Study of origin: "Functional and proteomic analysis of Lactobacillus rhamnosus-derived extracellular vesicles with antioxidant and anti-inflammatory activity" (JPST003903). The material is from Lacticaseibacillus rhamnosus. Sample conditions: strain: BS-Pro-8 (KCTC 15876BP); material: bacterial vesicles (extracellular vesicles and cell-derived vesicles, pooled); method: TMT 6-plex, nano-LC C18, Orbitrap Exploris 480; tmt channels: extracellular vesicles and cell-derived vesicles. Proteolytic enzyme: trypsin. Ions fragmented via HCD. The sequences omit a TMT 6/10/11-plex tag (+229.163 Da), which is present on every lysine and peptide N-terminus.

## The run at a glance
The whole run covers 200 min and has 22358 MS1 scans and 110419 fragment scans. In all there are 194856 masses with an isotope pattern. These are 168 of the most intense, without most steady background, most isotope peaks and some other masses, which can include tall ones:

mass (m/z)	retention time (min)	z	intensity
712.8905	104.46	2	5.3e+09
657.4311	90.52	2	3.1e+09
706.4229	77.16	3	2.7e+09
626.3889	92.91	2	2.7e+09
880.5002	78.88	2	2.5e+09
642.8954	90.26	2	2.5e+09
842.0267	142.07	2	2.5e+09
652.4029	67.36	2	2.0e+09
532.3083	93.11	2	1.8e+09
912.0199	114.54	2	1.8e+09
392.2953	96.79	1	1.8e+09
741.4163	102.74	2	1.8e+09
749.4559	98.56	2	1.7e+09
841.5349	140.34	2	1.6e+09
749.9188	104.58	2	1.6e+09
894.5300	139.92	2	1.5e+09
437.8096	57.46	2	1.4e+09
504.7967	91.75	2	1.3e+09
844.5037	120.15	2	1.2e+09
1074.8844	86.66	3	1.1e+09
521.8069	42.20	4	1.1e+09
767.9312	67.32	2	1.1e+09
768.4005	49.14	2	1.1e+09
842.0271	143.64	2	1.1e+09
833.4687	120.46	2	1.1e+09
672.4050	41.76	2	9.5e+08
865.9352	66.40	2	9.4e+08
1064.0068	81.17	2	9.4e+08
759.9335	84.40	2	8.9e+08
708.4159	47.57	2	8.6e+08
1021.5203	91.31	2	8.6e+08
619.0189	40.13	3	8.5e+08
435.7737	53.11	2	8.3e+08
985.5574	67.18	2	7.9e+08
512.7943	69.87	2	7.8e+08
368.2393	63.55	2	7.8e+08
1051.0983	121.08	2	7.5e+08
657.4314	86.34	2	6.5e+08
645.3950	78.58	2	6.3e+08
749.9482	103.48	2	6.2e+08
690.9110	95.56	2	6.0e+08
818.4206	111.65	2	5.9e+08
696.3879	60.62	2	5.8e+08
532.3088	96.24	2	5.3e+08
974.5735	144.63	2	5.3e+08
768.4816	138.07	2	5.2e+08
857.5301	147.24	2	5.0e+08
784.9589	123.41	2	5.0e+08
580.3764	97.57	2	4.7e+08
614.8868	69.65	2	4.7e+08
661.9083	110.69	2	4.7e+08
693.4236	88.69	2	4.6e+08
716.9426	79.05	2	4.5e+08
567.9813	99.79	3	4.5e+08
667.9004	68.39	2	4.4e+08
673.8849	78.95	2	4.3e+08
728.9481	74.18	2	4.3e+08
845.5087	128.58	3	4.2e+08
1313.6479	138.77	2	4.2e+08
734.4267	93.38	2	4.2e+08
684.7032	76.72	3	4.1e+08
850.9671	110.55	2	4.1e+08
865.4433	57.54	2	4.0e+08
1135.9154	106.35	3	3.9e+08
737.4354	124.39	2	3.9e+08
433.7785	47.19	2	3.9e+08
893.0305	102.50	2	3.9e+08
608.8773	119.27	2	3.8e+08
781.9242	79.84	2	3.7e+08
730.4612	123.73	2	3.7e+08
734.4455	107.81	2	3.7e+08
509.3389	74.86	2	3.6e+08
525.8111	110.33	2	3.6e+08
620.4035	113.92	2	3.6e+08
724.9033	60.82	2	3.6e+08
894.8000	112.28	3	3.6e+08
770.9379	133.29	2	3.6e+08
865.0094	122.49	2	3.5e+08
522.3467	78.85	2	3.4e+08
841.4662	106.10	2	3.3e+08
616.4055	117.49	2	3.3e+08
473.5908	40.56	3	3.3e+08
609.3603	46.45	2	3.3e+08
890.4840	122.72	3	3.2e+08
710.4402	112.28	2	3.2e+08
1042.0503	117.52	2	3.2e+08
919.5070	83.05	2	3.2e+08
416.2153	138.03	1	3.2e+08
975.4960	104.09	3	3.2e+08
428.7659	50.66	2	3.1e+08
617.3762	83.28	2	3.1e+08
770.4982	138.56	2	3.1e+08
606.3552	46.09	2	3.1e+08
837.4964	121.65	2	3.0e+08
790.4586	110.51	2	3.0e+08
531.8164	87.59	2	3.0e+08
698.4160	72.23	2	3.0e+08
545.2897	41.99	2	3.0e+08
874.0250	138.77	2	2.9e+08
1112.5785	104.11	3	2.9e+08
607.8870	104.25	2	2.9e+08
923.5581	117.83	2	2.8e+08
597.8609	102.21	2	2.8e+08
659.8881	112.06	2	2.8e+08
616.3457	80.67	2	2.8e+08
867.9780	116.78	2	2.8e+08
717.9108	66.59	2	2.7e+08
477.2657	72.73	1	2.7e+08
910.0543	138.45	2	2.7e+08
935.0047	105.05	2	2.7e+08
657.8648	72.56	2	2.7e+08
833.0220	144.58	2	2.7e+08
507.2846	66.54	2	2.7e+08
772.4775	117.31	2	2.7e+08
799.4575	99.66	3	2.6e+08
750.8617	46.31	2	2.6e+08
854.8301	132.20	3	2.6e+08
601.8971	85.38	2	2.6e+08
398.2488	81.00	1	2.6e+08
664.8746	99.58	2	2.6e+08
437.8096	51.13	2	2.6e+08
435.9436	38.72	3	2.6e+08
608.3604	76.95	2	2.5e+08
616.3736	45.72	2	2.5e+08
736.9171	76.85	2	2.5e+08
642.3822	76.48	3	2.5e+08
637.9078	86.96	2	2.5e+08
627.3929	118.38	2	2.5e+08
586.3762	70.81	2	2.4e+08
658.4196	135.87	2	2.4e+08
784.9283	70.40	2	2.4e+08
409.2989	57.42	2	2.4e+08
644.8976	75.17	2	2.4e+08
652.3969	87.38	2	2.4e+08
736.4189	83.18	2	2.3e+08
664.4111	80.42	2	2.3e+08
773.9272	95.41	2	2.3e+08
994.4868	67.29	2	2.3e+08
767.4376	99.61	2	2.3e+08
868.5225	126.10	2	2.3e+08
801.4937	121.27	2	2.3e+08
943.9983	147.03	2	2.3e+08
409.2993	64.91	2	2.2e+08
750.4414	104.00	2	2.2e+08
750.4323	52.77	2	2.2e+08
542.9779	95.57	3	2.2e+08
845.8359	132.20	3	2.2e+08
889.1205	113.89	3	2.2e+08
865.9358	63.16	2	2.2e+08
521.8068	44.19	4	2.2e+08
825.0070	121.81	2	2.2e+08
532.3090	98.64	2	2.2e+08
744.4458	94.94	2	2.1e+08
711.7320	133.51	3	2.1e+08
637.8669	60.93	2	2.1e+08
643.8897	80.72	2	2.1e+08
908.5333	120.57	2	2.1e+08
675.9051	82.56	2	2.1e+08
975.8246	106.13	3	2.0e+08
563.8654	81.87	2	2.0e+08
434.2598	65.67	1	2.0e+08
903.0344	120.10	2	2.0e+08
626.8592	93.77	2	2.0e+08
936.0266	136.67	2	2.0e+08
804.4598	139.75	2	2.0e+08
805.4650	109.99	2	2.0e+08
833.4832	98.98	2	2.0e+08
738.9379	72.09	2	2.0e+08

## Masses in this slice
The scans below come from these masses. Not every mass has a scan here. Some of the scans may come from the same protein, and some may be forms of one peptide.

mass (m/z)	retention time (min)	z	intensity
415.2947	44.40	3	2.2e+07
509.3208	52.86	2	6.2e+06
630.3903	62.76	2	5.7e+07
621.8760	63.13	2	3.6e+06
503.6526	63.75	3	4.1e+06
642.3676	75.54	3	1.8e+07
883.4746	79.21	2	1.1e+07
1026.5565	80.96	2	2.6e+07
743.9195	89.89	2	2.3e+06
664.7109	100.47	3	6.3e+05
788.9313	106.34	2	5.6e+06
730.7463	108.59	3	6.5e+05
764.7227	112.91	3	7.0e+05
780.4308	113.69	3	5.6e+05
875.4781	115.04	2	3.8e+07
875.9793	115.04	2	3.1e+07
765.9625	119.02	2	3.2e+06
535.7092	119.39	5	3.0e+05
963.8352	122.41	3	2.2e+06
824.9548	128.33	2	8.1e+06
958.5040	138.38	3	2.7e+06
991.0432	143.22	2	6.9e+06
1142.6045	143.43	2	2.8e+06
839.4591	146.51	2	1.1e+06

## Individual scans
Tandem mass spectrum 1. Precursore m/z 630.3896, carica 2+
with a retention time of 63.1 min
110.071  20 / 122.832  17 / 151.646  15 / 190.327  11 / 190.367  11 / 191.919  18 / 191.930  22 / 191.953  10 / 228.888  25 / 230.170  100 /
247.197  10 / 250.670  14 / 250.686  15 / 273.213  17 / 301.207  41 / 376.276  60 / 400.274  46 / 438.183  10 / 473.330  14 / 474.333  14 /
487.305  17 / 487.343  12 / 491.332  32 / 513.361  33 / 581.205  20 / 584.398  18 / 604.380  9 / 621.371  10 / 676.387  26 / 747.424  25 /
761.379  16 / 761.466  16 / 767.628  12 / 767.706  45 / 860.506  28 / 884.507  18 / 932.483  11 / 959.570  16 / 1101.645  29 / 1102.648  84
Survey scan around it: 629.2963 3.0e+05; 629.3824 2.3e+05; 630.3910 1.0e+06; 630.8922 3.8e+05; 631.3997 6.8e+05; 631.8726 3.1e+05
Peak assignments: 376.276 is y1, 676.387 is y5, 747.424 is y6, 860.506 is y7, 959.570 is y8, 301.207 is b1, 400.274 is b2, 513.361 is b3, 584.398 is b4, 884.507 is b8, 273.213 is a1, 230.170 is whole tag
Matches:
  AVLAGGADK	0.99
Source protein: NAD-dependent succinate-semialdehyde dehydrogenase (CYJ91_13795, A0AAP8IXI7)

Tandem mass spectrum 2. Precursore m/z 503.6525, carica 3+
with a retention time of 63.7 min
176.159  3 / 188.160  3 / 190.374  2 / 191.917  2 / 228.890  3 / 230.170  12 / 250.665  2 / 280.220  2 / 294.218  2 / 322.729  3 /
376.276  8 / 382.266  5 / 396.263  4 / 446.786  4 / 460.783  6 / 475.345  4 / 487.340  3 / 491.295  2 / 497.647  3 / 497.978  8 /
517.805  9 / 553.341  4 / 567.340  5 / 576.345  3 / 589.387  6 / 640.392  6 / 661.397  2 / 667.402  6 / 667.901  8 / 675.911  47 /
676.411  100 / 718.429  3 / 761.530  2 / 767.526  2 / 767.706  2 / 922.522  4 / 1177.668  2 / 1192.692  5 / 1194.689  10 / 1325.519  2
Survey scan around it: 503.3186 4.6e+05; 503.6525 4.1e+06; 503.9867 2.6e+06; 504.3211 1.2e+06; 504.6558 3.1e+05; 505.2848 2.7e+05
Peak assignments: 376.276 is y1, 475.345 is y2, 589.387 is y3, 718.429 is y4, 922.522 is y6, 294.218 is b1++, 322.729 is b2++, 396.263 is b3++, 460.783 is b4++, 517.805 is b5++, 567.340 is b6++, 497.647 is precursor-H2O+++, 497.978 is precursor-NH3+++, 230.170 is whole tag
Matches:
  KGFENVK	0.99
Source protein: NAD-dependent succinate-semialdehyde dehydrogenase (CYJ91_13795, A0AAP8IXI7)

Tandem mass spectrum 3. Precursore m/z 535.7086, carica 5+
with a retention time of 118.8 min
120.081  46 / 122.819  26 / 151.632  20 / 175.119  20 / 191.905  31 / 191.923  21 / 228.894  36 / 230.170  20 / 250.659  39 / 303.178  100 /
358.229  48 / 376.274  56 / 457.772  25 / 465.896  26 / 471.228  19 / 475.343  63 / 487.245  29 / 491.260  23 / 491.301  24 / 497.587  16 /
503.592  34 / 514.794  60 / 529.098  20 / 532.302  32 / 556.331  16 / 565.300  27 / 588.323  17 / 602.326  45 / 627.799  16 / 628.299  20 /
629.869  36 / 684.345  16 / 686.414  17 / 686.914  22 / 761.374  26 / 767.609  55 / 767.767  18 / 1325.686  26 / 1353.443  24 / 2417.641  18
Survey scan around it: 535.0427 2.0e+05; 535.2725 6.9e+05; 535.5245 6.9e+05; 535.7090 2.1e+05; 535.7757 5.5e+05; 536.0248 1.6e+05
Peak assignments: no assignments
Matches: no peptide assigned

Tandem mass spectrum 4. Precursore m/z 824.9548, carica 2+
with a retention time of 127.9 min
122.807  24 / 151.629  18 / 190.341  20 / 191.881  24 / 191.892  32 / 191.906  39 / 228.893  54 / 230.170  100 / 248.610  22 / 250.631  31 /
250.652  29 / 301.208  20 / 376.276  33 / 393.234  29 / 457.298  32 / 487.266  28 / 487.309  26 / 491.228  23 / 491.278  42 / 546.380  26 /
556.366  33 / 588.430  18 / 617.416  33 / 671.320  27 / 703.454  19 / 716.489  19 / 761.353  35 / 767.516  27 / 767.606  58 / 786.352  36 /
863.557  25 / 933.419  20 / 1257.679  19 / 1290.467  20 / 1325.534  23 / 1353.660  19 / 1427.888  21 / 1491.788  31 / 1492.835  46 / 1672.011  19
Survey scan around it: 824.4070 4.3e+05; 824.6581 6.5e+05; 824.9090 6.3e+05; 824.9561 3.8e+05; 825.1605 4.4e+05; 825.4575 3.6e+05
Peak assignments: 376.276 is y1, 546.380 is y3, 617.416 is y4, 716.489 is y5, 863.557 is y6, 393.234 is b1, 671.320 is b3, 786.352 is b4, 933.419 is b5, 230.170 is whole tag
Matches:
  YYDDFVAGLK	0.99
Source protein: NAD-dependent succinate-semialdehyde dehydrogenase (CYJ91_13795, A0AAP8IXI7)

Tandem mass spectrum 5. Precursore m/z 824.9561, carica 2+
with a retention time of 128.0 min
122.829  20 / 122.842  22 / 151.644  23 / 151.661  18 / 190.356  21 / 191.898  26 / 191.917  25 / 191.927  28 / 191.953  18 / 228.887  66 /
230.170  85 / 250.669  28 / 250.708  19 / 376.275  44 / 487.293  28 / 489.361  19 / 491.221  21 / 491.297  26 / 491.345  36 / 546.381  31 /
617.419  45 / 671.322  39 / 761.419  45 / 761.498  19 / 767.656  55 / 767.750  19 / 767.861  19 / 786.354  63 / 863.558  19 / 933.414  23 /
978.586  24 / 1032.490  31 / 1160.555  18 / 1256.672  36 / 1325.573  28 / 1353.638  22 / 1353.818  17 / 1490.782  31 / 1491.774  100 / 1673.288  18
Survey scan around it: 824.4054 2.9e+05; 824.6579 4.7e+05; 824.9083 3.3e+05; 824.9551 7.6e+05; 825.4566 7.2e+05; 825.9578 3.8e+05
The same precursor as scan 4 and at about the same time. Shared peaks include that scan's b3, b4, b5, y1, y3, y4 and y6.
Peak assignments: 376.275 is y1, 489.361 is y2, 546.381 is y3, 617.419 is y4, 863.558 is y6, 978.586 is y7, 1256.672 is y9, 671.322 is b3, 786.354 is b4, 933.414 is b5, 1032.490 is b6, 1160.555 is b8, 230.170 is whole tag
Matches:
  YYDDFVAGLK	0.99
Source protein: NAD-dependent succinate-semialdehyde dehydrogenase (CYJ91_13795, A0AAP8IXI7)

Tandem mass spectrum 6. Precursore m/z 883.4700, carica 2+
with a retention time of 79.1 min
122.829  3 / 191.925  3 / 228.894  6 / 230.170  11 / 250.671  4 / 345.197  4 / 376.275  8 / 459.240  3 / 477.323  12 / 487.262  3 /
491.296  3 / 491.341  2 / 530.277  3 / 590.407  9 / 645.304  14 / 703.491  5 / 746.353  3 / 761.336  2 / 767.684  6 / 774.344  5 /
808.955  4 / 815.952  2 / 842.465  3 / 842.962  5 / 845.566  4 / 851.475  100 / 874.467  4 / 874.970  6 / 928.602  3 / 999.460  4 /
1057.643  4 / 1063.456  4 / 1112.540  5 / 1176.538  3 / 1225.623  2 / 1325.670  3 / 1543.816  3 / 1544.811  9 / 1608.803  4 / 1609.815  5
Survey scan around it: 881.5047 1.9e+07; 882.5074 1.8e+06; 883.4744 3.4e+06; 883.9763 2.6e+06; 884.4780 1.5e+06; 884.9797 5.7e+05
Peak assignments: 376.275 is y1, 477.323 is y2, 590.407 is y3, 703.491 is y4, 845.566 is y6, 345.197 is b1, 459.240 is b2, 530.277 is b3, 645.304 is b4, 774.344 is b5, 1063.456 is b8, 1176.538 is b9, 928.602 is y7-CH4SO, 1057.643 is y8-CH4SO, 999.460 is b8-CH4SO, 1112.540 is b9-CH4SO, 1225.623 is b10-CH4SO, 746.353 is a5, 851.475 is precursor-CH4SO++, 874.467 is precursor-H2O++, 230.170 is whole tag, 874.970 is precursor-H2O++ iso1
Matches:
  DNADEM(+15.99)AAIITK	0.90
Source protein: NAD-dependent succinate-semialdehyde dehydrogenase (CYJ91_13795, A0AAP8IXI7)

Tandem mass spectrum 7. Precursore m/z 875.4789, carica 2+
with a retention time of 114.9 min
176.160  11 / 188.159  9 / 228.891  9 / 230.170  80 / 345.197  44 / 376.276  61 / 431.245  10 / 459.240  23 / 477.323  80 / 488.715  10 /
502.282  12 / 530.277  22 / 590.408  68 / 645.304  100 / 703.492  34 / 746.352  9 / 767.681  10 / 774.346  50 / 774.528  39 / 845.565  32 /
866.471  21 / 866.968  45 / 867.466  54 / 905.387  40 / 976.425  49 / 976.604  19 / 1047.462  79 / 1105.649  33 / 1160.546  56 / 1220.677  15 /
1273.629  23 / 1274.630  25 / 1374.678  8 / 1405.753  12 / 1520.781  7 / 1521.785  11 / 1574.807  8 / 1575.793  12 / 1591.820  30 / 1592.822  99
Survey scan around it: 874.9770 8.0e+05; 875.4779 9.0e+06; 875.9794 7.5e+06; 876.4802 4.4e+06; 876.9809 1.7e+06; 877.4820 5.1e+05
Against scan 6, this peptide measures about 15.98 Da lighter. The peaks in common include that scan's b3, b4, b5, y1, y2, y3, y4 and y6. Moved by the same mass: that scan's b8 to 1047.462, b9 to 1160.546.
Peak assignments: 376.276 is y1, 477.323 is y2, 590.408 is y3, 703.492 is y4, 774.528 is y5, 845.565 is y6, 976.604 is y7, 1105.649 is y8, 1220.677 is y9, 1405.753 is y11, 345.197 is b1, 459.240 is b2, 530.277 is b3, 645.304 is b4, 774.346 is b5, 905.387 is b6, 976.425 is b7, 1047.462 is b8, 1160.546 is b9, 1273.629 is b10, 1374.678 is b11, 431.245 is a2, 502.282 is a3, 746.352 is a5, 866.471 is precursor-H2O++, 866.968 is precursor-NH3++, 230.170 is whole tag, 867.466 is precursor-NH3++ iso1, 1274.630 is b10 iso1
Matches:
  DNADEMAAIITK	0.99
Source protein: NAD-dependent succinate-semialdehyde dehydrogenase (CYJ91_13795, A0AAP8IXI7)

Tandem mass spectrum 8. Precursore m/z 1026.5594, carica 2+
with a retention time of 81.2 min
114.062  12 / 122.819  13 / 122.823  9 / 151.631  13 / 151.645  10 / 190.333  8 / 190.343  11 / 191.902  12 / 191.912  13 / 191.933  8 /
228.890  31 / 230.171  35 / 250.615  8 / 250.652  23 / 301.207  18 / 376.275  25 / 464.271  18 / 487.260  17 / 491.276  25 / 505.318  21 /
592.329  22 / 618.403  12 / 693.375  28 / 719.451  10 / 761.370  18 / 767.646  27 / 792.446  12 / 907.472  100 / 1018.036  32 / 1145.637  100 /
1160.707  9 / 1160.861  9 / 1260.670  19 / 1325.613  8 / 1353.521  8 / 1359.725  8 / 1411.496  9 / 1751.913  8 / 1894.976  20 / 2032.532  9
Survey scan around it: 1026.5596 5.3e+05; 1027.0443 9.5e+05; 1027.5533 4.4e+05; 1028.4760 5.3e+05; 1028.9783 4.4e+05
Peak assignments: 376.275 is y1, 505.318 is y2, 618.403 is y3, 719.451 is y4, 1145.637 is y8, 1260.670 is y9, 1359.725 is y10, 1751.913 is y13, 301.207 is b1, 464.271 is b2, 592.329 is b3, 693.375 is b4, 792.446 is b5, 907.472 is b6, 1018.036 is precursor-NH3++, 230.171 is whole tag
Matches:
  AYQTVDPNTNTLEK	0.99
Source protein: NAD-dependent succinate-semialdehyde dehydrogenase (CYJ91_13795, A0AAP8IXI7)

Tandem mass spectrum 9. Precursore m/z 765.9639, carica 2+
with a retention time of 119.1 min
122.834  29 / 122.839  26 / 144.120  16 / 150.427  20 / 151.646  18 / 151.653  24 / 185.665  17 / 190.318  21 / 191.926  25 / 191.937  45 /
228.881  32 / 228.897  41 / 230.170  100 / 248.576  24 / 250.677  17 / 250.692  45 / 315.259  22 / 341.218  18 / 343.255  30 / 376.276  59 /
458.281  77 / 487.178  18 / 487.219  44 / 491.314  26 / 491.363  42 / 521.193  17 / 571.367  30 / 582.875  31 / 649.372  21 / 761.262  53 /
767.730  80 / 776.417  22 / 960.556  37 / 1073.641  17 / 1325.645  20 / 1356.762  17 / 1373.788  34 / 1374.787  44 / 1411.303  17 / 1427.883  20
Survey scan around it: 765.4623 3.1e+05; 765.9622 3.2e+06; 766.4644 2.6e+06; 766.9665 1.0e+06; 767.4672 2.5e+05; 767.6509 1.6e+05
Peak assignments: 376.276 is y1, 649.372 is y4, 960.556 is y7, 1073.641 is y8, 343.255 is b1, 458.281 is b2, 571.367 is b3, 315.259 is a1, 230.170 is whole tag
Matches:
  IDLPTISADK	0.75
Source protein: Signal transduction histidine-protein kinase ArlS (H0N82_03410, A0A853J1Z1), if the peptide is right

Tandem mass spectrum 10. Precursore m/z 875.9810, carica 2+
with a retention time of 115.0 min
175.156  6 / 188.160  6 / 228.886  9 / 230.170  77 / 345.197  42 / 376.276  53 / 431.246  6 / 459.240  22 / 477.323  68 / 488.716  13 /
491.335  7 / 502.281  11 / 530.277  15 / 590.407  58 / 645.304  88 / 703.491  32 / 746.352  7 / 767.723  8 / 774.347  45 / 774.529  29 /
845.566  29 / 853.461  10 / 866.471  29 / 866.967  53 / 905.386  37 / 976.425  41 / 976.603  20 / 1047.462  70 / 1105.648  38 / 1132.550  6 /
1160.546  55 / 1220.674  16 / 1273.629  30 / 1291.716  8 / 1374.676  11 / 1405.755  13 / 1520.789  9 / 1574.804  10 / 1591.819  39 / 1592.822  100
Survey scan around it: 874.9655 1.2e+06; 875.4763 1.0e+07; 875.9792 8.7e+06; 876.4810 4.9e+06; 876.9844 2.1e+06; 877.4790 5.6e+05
Peak assignments: 376.276 is y1, 477.323 is y2, 590.407 is y3, 703.491 is y4, 774.529 is y5, 845.566 is y6, 976.603 is y7, 1105.648 is y8, 1220.674 is y9, 1291.716 is y10, 1405.755 is y11, 345.197 is b1, 459.240 is b2, 530.277 is b3, 645.304 is b4, 774.347 is b5, 905.386 is b6, 976.425 is b7, 1047.462 is b8, 1160.546 is b9, 1273.629 is b10, 1374.676 is b11, 431.246 is a2, 502.281 is a3, 746.352 is a5, 1132.550 is a9, 866.471 is precursor-H2O++, 866.967 is precursor-NH3++, 230.170 is whole tag
Matches:
  DNADEMAAIITK via the M+1 peak	0.99
Source protein: NAD-dependent succinate-semialdehyde dehydrogenase (CYJ91_13795, A0AAP8IXI7)

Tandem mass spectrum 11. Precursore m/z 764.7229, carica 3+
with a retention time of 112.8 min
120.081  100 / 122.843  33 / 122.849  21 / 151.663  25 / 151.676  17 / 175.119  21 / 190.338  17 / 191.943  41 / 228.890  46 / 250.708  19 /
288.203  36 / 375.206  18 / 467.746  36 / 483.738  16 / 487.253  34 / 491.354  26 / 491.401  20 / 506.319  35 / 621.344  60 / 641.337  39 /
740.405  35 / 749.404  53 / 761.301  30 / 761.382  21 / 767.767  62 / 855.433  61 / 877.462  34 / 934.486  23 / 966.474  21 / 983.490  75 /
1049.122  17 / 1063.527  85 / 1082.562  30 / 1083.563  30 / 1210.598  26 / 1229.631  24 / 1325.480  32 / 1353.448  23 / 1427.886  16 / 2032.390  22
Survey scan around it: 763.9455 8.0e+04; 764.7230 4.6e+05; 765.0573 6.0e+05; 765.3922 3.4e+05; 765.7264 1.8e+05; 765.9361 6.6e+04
Peak assignments: 175.119 is y1, 288.203 is y2, 641.337 is y5, 740.405 is y6, 855.433 is y7, 983.490 is y8, 1082.562 is y9, 1229.631 is y10, 506.319 is b2, 621.344 is b3, 749.404 is b4, 877.462 is b5, 934.486 is b6, 1063.527 is b7, 1210.598 is b8, 483.738 is y8-NH3++, 375.206 is int FVQ, 120.081 is F immonium, 1083.563 is y9 iso1
Matches:
  YIDQQGEFVQDVSHELR	0.99
Source protein: Signal transduction histidine-protein kinase ArlS (H0N82_03410, A0A853J1Z1)

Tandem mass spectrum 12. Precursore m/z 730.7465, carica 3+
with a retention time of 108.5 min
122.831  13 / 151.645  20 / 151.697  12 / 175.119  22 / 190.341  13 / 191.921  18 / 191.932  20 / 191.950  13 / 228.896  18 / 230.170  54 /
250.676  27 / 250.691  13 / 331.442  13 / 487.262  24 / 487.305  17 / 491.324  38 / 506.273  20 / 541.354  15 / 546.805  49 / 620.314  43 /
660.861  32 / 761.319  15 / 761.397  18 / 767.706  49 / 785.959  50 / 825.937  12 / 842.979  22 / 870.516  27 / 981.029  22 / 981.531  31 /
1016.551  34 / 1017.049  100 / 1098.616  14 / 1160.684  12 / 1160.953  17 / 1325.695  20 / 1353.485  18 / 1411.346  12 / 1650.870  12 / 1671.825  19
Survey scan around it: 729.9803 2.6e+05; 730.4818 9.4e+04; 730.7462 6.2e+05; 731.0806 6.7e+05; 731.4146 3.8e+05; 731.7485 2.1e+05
Peak assignments: 175.119 is y1, 506.273 is y4, 620.314 is y5, 546.805 is y7++, 660.861 is y9++, 541.354 is b3, 870.516 is b6, 1098.616 is b8, 785.959 is b10++, 842.979 is b11++, 230.170 is whole tag
Matches:
  PTILTDIDKDNPAYR	0.85
Source protein: NAD-dependent succinate-semialdehyde dehydrogenase (CYJ91_13795, A0AAP8IXI7)

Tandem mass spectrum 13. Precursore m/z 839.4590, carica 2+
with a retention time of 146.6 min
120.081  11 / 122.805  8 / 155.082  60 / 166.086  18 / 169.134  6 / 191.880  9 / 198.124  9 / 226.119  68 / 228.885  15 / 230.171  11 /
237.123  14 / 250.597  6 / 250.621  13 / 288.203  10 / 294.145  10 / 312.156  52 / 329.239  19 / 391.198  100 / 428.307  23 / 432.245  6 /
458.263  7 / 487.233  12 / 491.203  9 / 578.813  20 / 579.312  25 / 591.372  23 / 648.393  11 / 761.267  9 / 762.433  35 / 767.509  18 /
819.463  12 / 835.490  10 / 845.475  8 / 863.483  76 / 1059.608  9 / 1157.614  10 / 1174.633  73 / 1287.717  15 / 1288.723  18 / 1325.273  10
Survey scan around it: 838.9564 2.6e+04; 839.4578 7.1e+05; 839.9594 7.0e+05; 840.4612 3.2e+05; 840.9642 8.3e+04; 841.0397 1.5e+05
Peak assignments: 166.086 is y1, 237.123 is y2, 294.145 is y3, 391.198 is y4, 329.239 is b1, 428.307 is b2, 591.372 is b3, 648.393 is b4, 762.433 is b5, 863.483 is b6, 1059.608 is b8, 1174.633 is b9, 1287.717 is b10, 845.475 is b6-H2O, 1157.614 is b9-NH3, 835.490 is a6, 155.082 is int PG, 226.119 is int PGA, 312.156 is int PVD, 579.312 is int PVDLPG, 120.081 is F immonium, 230.171 is whole tag, 1288.723 is b10 iso1
Matches:
  VVYGNTPVDLPGAF	0.99
Source protein: NAD-dependent succinate-semialdehyde dehydrogenase (CYJ91_13795, A0AAP8IXI7)

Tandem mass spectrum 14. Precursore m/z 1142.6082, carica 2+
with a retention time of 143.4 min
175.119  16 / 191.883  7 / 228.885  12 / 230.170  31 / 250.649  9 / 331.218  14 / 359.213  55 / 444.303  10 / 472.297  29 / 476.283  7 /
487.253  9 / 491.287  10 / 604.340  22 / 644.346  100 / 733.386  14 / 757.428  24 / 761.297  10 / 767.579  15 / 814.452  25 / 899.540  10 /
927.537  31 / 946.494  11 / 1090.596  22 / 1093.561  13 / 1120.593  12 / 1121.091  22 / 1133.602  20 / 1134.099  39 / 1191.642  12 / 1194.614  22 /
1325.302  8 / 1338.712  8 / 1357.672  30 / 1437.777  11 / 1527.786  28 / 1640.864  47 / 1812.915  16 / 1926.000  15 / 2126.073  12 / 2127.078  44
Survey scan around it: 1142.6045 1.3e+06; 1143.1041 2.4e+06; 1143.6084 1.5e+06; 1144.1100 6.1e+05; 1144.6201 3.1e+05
Peak assignments: 175.119 is y1, 476.283 is y4, 604.340 is y5, 733.386 is y6, 946.494 is y8, 1093.561 is y9, 1194.614 is y10, 1357.672 is y11, 1527.786 is y13, 1640.864 is y14, 1812.915 is y16, 1926.000 is y17, 359.213 is b1, 472.297 is b2, 644.346 is b4, 757.428 is b5, 814.452 is b6, 927.537 is b7, 1090.596 is b8, 1191.642 is b9, 1338.712 is b10, 1437.777 is b11, 331.218 is a1, 444.303 is a2, 899.540 is a7, 1133.602 is precursor-H2O++, 1134.099 is precursor-NH3++, 230.170 is whole tag
Matches:
  ELGDLGLYTFVNEQTVTR	0.99
Source protein: NAD-dependent succinate-semialdehyde dehydrogenase (CYJ91_13795, A0AAP8IXI7)

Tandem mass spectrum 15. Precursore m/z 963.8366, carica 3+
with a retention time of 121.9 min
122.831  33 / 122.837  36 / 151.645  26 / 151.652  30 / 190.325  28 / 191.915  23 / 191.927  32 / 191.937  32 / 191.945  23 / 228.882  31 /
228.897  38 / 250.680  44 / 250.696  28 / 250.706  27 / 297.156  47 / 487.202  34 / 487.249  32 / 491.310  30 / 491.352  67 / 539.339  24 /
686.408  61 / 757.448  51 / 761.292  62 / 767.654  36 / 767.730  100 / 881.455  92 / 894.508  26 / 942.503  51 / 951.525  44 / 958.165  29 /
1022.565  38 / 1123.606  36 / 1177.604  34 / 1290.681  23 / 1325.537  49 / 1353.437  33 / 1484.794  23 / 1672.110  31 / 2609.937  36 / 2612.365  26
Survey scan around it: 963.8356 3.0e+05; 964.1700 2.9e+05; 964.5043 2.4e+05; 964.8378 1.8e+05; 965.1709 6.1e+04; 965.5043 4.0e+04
Peak assignments: 539.339 is y2, 686.408 is y3, 757.448 is y4, 894.508 is y5, 951.525 is y6, 1022.565 is y7, 1123.606 is y8, 881.455 is b6, 1177.604 is b9, 1290.681 is b10, 942.503 is precursor-CH4SO+++, 958.165 is precursor-NH3+++, 297.156 is int PAQ
Matches:
  TYANTTPAQISEM(+15.99)LTAGHAFYK	0.90
Source protein: NAD-dependent succinate-semialdehyde dehydrogenase (CYJ91_13795, A0AAP8IXI7)

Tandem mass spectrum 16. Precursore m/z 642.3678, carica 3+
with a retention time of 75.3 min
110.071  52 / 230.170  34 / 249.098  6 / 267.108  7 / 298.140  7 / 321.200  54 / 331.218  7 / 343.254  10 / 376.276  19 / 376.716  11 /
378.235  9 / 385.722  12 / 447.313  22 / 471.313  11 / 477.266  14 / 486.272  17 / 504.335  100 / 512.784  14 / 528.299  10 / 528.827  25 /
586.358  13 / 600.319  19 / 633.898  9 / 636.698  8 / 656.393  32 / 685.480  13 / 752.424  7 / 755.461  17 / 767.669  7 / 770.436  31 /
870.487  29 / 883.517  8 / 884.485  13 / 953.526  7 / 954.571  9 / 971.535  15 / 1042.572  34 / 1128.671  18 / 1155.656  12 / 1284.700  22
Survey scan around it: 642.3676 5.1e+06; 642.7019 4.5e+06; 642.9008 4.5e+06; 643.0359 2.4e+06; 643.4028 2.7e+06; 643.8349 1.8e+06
Peak assignments: 376.276 is y1, 447.313 is y2, 504.335 is y3, 321.200 is y4++, 770.436 is y5, 385.722 is y5++, 883.517 is y6, 343.254 is b1, 471.313 is b2, 656.393 is b4, 755.461 is b5, 870.487 is b6, 971.535 is b7, 1042.572 is b8, 1155.656 is b9, 1284.700 is b10, 752.424 is y5-H2O, 376.716 is y5-H2O++, 953.526 is b7-H2O, 249.098 is int EH-H2O, 267.108 is int EH, 110.071 is H immonium, 230.170 is whole tag
Matches:
  LQGQVDTAIEHGAK	0.99
Source protein: NAD-dependent succinate-semialdehyde dehydrogenase (CYJ91_13795, A0AAP8IXI7)

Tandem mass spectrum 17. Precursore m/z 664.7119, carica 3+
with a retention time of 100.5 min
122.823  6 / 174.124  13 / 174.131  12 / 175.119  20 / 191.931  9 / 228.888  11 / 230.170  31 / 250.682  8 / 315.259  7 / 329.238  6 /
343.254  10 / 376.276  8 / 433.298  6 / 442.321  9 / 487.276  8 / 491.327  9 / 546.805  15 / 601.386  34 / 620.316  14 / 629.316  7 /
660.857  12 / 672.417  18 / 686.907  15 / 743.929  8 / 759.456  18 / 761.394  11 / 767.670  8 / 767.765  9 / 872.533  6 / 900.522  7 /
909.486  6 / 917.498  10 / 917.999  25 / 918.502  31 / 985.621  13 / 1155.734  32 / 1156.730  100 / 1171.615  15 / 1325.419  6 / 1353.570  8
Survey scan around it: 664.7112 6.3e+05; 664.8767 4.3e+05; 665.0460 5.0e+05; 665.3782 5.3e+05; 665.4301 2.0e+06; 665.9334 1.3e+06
Against scan 12, this peptide measures about 198.10 Da lighter. Shared peaks include that scan's y1, y5, y7++ and y9++. Moved by the same mass, divided by the ion's charge: scan 12's b3 to 343.254 (b1 here), b6 to 672.417 (b4 here), b8 to 900.522 (b6 here), b10++ to 686.907 (b8++ here), b11++ to 743.929 (b9++ here).
Peak assignments: 175.119 is y1, 620.316 is y5, 546.805 is y7++, 660.857 is y9++, 343.254 is b1, 672.417 is b4, 900.522 is b6, 686.907 is b8++, 743.929 is b9++, 315.259 is a1, 872.533 is a6, 230.170 is whole tag
Matches:
  ILTDIDKDNPAYR	0.99
Source protein: NAD-dependent succinate-semialdehyde dehydrogenase (CYJ91_13795, A0AAP8IXI7)

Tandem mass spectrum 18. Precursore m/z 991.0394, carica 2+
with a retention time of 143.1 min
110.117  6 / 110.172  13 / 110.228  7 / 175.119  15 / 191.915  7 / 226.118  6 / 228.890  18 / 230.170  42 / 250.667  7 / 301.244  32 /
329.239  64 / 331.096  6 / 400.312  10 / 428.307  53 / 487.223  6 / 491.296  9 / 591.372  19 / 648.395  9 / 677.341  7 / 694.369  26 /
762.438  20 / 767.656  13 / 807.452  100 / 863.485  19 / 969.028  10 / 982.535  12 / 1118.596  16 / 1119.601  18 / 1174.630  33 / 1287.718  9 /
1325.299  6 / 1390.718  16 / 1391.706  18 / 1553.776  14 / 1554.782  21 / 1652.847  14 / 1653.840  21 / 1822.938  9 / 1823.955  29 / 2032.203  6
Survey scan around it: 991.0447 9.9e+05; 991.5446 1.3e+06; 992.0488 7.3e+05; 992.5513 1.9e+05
Relative to scan 13, this peptide measures about 303.16 Da heavier. Shared peaks include scan 13's b1, b2, b3, b4, b5, b6, b9 and b10. Moved by the same mass: that scan's y4 to 694.369 (y6 here).
Peak assignments: 175.119 is y1, 694.369 is y6, 807.452 is y7, 1118.596 is y10, 1390.718 is y13, 1553.776 is y14, 1652.847 is y15, 329.239 is b1, 428.307 is b2, 591.372 is b3, 648.395 is b4, 762.438 is b5, 863.485 is b6, 1174.630 is b9, 1287.718 is b10, 677.341 is y6-NH3, 301.244 is a1, 400.312 is a2, 982.535 is precursor-NH3++, 226.118 is int PGA, 230.170 is whole tag, 1119.601 is y10 iso1, 1554.782 is y14 iso1, 1653.840 is y15 iso1
Matches:
  VVYGNTPVDLPGAFFR	0.99
Source protein: NAD-dependent succinate-semialdehyde dehydrogenase (CYJ91_13795, A0AAP8IXI7)

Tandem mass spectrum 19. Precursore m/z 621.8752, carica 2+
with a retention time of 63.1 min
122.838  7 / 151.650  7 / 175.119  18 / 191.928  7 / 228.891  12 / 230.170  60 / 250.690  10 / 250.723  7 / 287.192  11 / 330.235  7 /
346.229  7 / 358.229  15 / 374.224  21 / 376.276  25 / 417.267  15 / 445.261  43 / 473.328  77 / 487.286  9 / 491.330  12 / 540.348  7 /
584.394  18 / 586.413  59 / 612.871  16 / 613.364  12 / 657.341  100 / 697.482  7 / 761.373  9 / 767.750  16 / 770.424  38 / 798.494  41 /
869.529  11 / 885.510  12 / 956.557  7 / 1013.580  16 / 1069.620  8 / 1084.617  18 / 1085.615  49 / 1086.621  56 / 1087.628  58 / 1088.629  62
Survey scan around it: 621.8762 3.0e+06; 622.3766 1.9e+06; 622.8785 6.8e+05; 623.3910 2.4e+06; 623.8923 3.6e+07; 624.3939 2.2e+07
Peak assignments: 175.119 is y1, 885.510 is y7, 358.229 is b1, 584.394 is b3, 697.482 is b4, 330.235 is a1, 612.871 is precursor-H2O++, 613.364 is precursor-NH3++, 230.170 is whole tag
Matches:
  QILINQER	0.60
Source protein: Signal transduction histidine-protein kinase ArlS (H0N82_03410, A0A853J1Z1), if the peptide is right

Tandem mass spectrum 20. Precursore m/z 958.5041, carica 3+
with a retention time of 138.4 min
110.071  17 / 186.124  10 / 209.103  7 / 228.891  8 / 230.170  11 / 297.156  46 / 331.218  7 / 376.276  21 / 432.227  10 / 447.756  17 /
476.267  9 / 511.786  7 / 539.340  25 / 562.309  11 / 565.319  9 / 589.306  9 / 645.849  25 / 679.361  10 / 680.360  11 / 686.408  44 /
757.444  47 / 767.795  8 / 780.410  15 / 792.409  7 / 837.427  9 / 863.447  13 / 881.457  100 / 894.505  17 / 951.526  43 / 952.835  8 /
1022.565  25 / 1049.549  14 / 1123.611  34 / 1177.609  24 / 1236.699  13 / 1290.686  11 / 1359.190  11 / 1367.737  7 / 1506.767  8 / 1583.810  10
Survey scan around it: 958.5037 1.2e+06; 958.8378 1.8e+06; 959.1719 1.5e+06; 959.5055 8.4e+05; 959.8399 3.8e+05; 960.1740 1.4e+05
Against scan 15, this peptide measures about 16.00 Da lighter. The peaks in common include scan 15's b10, y2, y3, y4, y5, y6, y7 and y8.
Peak assignments: 376.276 is y1, 539.340 is y2, 686.408 is y3, 757.444 is y4, 894.505 is y5, 447.756 is y5++, 951.526 is y6, 476.267 is y6++, 1022.565 is y7, 511.786 is y7++, 1123.611 is y8, 562.309 is y8++, 1236.699 is y9, 1367.737 is y10, 1583.810 is y12, 792.409 is y12++, 331.218 is b1, 565.319 is b3, 679.361 is b4, 780.410 is b5, 881.457 is b6, 1049.549 is b8, 1177.609 is b9, 1290.686 is b10, 1506.767 is b12, 863.447 is b6-H2O, 952.835 is precursor-NH3+++, 209.103 is int HA, 297.156 is int PAQ, 110.071 is H immonium, 230.170 is whole tag
Matches:
  TYANTTPAQISEMLTAGHAFYK	0.99
Source protein: NAD-dependent succinate-semialdehyde dehydrogenase (CYJ91_13795, A0AAP8IXI7)

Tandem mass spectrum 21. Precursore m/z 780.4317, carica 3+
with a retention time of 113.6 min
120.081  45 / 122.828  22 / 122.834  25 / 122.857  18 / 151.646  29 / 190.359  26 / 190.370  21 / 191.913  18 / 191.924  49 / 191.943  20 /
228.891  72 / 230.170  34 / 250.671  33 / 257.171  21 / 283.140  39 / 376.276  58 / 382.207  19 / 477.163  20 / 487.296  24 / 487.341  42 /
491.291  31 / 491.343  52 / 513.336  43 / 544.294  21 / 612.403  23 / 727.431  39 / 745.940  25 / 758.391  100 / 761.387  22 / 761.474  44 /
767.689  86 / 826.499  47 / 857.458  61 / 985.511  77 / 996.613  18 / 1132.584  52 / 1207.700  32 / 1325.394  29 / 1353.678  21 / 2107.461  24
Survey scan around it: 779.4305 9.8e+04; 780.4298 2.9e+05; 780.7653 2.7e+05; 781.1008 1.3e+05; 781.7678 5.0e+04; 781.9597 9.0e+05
Peak assignments: 376.276 is y1, 513.336 is y2, 257.171 is y2++, 612.403 is y3, 727.431 is y4, 826.499 is y5, 996.613 is y7, 1207.700 is y9, 544.294 is b3, 758.391 is b5, 857.458 is b6, 985.511 is b7, 1132.584 is b8, 283.140 is int PNA, 382.207 is int PNAV, 120.081 is F immonium, 230.170 is whole tag
Matches:
  ADQVDVQFPNAVVDVHK	0.99
Source protein: Signal transduction histidine-protein kinase ArlS (H0N82_03410, A0A853J1Z1)

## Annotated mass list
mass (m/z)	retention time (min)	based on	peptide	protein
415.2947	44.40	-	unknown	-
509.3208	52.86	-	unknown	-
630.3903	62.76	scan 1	AVLAGGADK	NAD-dependent succinate-semialdehyde dehydrogenase (A0AAP8IXI7)
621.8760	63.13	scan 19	QILINQER (uncertain)	Signal transduction histidine-protein kinase ArlS (A0A853J1Z1), if the peptide is right
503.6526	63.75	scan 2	KGFENVK	NAD-dependent succinate-semialdehyde dehydrogenase (A0AAP8IXI7)
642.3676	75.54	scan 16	LQGQVDTAIEHGAK	NAD-dependent succinate-semialdehyde dehydrogenase (A0AAP8IXI7)
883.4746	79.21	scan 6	DNADEM(+15.99)AAIITK	NAD-dependent succinate-semialdehyde dehydrogenase (A0AAP8IXI7)
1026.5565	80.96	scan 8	AYQTVDPNTNTLEK	NAD-dependent succinate-semialdehyde dehydrogenase (A0AAP8IXI7)
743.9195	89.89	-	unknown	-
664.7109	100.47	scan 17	ILTDIDKDNPAYR	NAD-dependent succinate-semialdehyde dehydrogenase (A0AAP8IXI7)
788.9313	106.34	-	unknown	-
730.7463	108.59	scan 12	PTILTDIDKDNPAYR	NAD-dependent succinate-semialdehyde dehydrogenase (A0AAP8IXI7)
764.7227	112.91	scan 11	YIDQQGEFVQDVSHELR	Signal transduction histidine-protein kinase ArlS (A0A853J1Z1)
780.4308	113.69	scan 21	ADQVDVQFPNAVVDVHK	Signal transduction histidine-protein kinase ArlS (A0A853J1Z1)
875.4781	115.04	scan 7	DNADEMAAIITK	NAD-dependent succinate-semialdehyde dehydrogenase (A0AAP8IXI7)
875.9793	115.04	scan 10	DNADEMAAIITK via the M+1 peak	NAD-dependent succinate-semialdehyde dehydrogenase (A0AAP8IXI7)
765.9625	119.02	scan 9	IDLPTISADK (uncertain)	Signal transduction histidine-protein kinase ArlS (A0A853J1Z1), if the peptide is right
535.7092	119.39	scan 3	unknown	-
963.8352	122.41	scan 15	TYANTTPAQISEM(+15.99)LTAGHAFYK	NAD-dependent succinate-semialdehyde dehydrogenase (A0AAP8IXI7)
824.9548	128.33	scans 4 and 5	YYDDFVAGLK	NAD-dependent succinate-semialdehyde dehydrogenase (A0AAP8IXI7)
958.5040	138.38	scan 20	TYANTTPAQISEMLTAGHAFYK	NAD-dependent succinate-semialdehyde dehydrogenase (A0AAP8IXI7)
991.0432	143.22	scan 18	VVYGNTPVDLPGAFFR	NAD-dependent succinate-semialdehyde dehydrogenase (A0AAP8IXI7)
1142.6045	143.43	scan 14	ELGDLGLYTFVNEQTVTR	NAD-dependent succinate-semialdehyde dehydrogenase (A0AAP8IXI7)
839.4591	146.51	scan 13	VVYGNTPVDLPGAF	NAD-dependent succinate-semialdehyde dehydrogenase (A0AAP8IXI7)

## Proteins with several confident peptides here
- Scans 1, 2, 4, 5, 6, 7, 8, 10, 12, 13, 14, 15, 16, 17, 18 and 20: 12 peptides of NAD-dependent succinate-semialdehyde dehydrogenase (CYJ91_13795, A0AAP8IXI7). These scans cover residues 2-37, 60-71, 169-177, 274-290, 313-357 and 436-453 of its 457 residues.
- Scans 11 and 21: 2 peptides of Signal transduction histidine-protein kinase ArlS (H0N82_03410, A0A853J1Z1). These scans cover residues 271-287 and 338-354 of its 528 residues. Scans 9 and 19 may belong here too.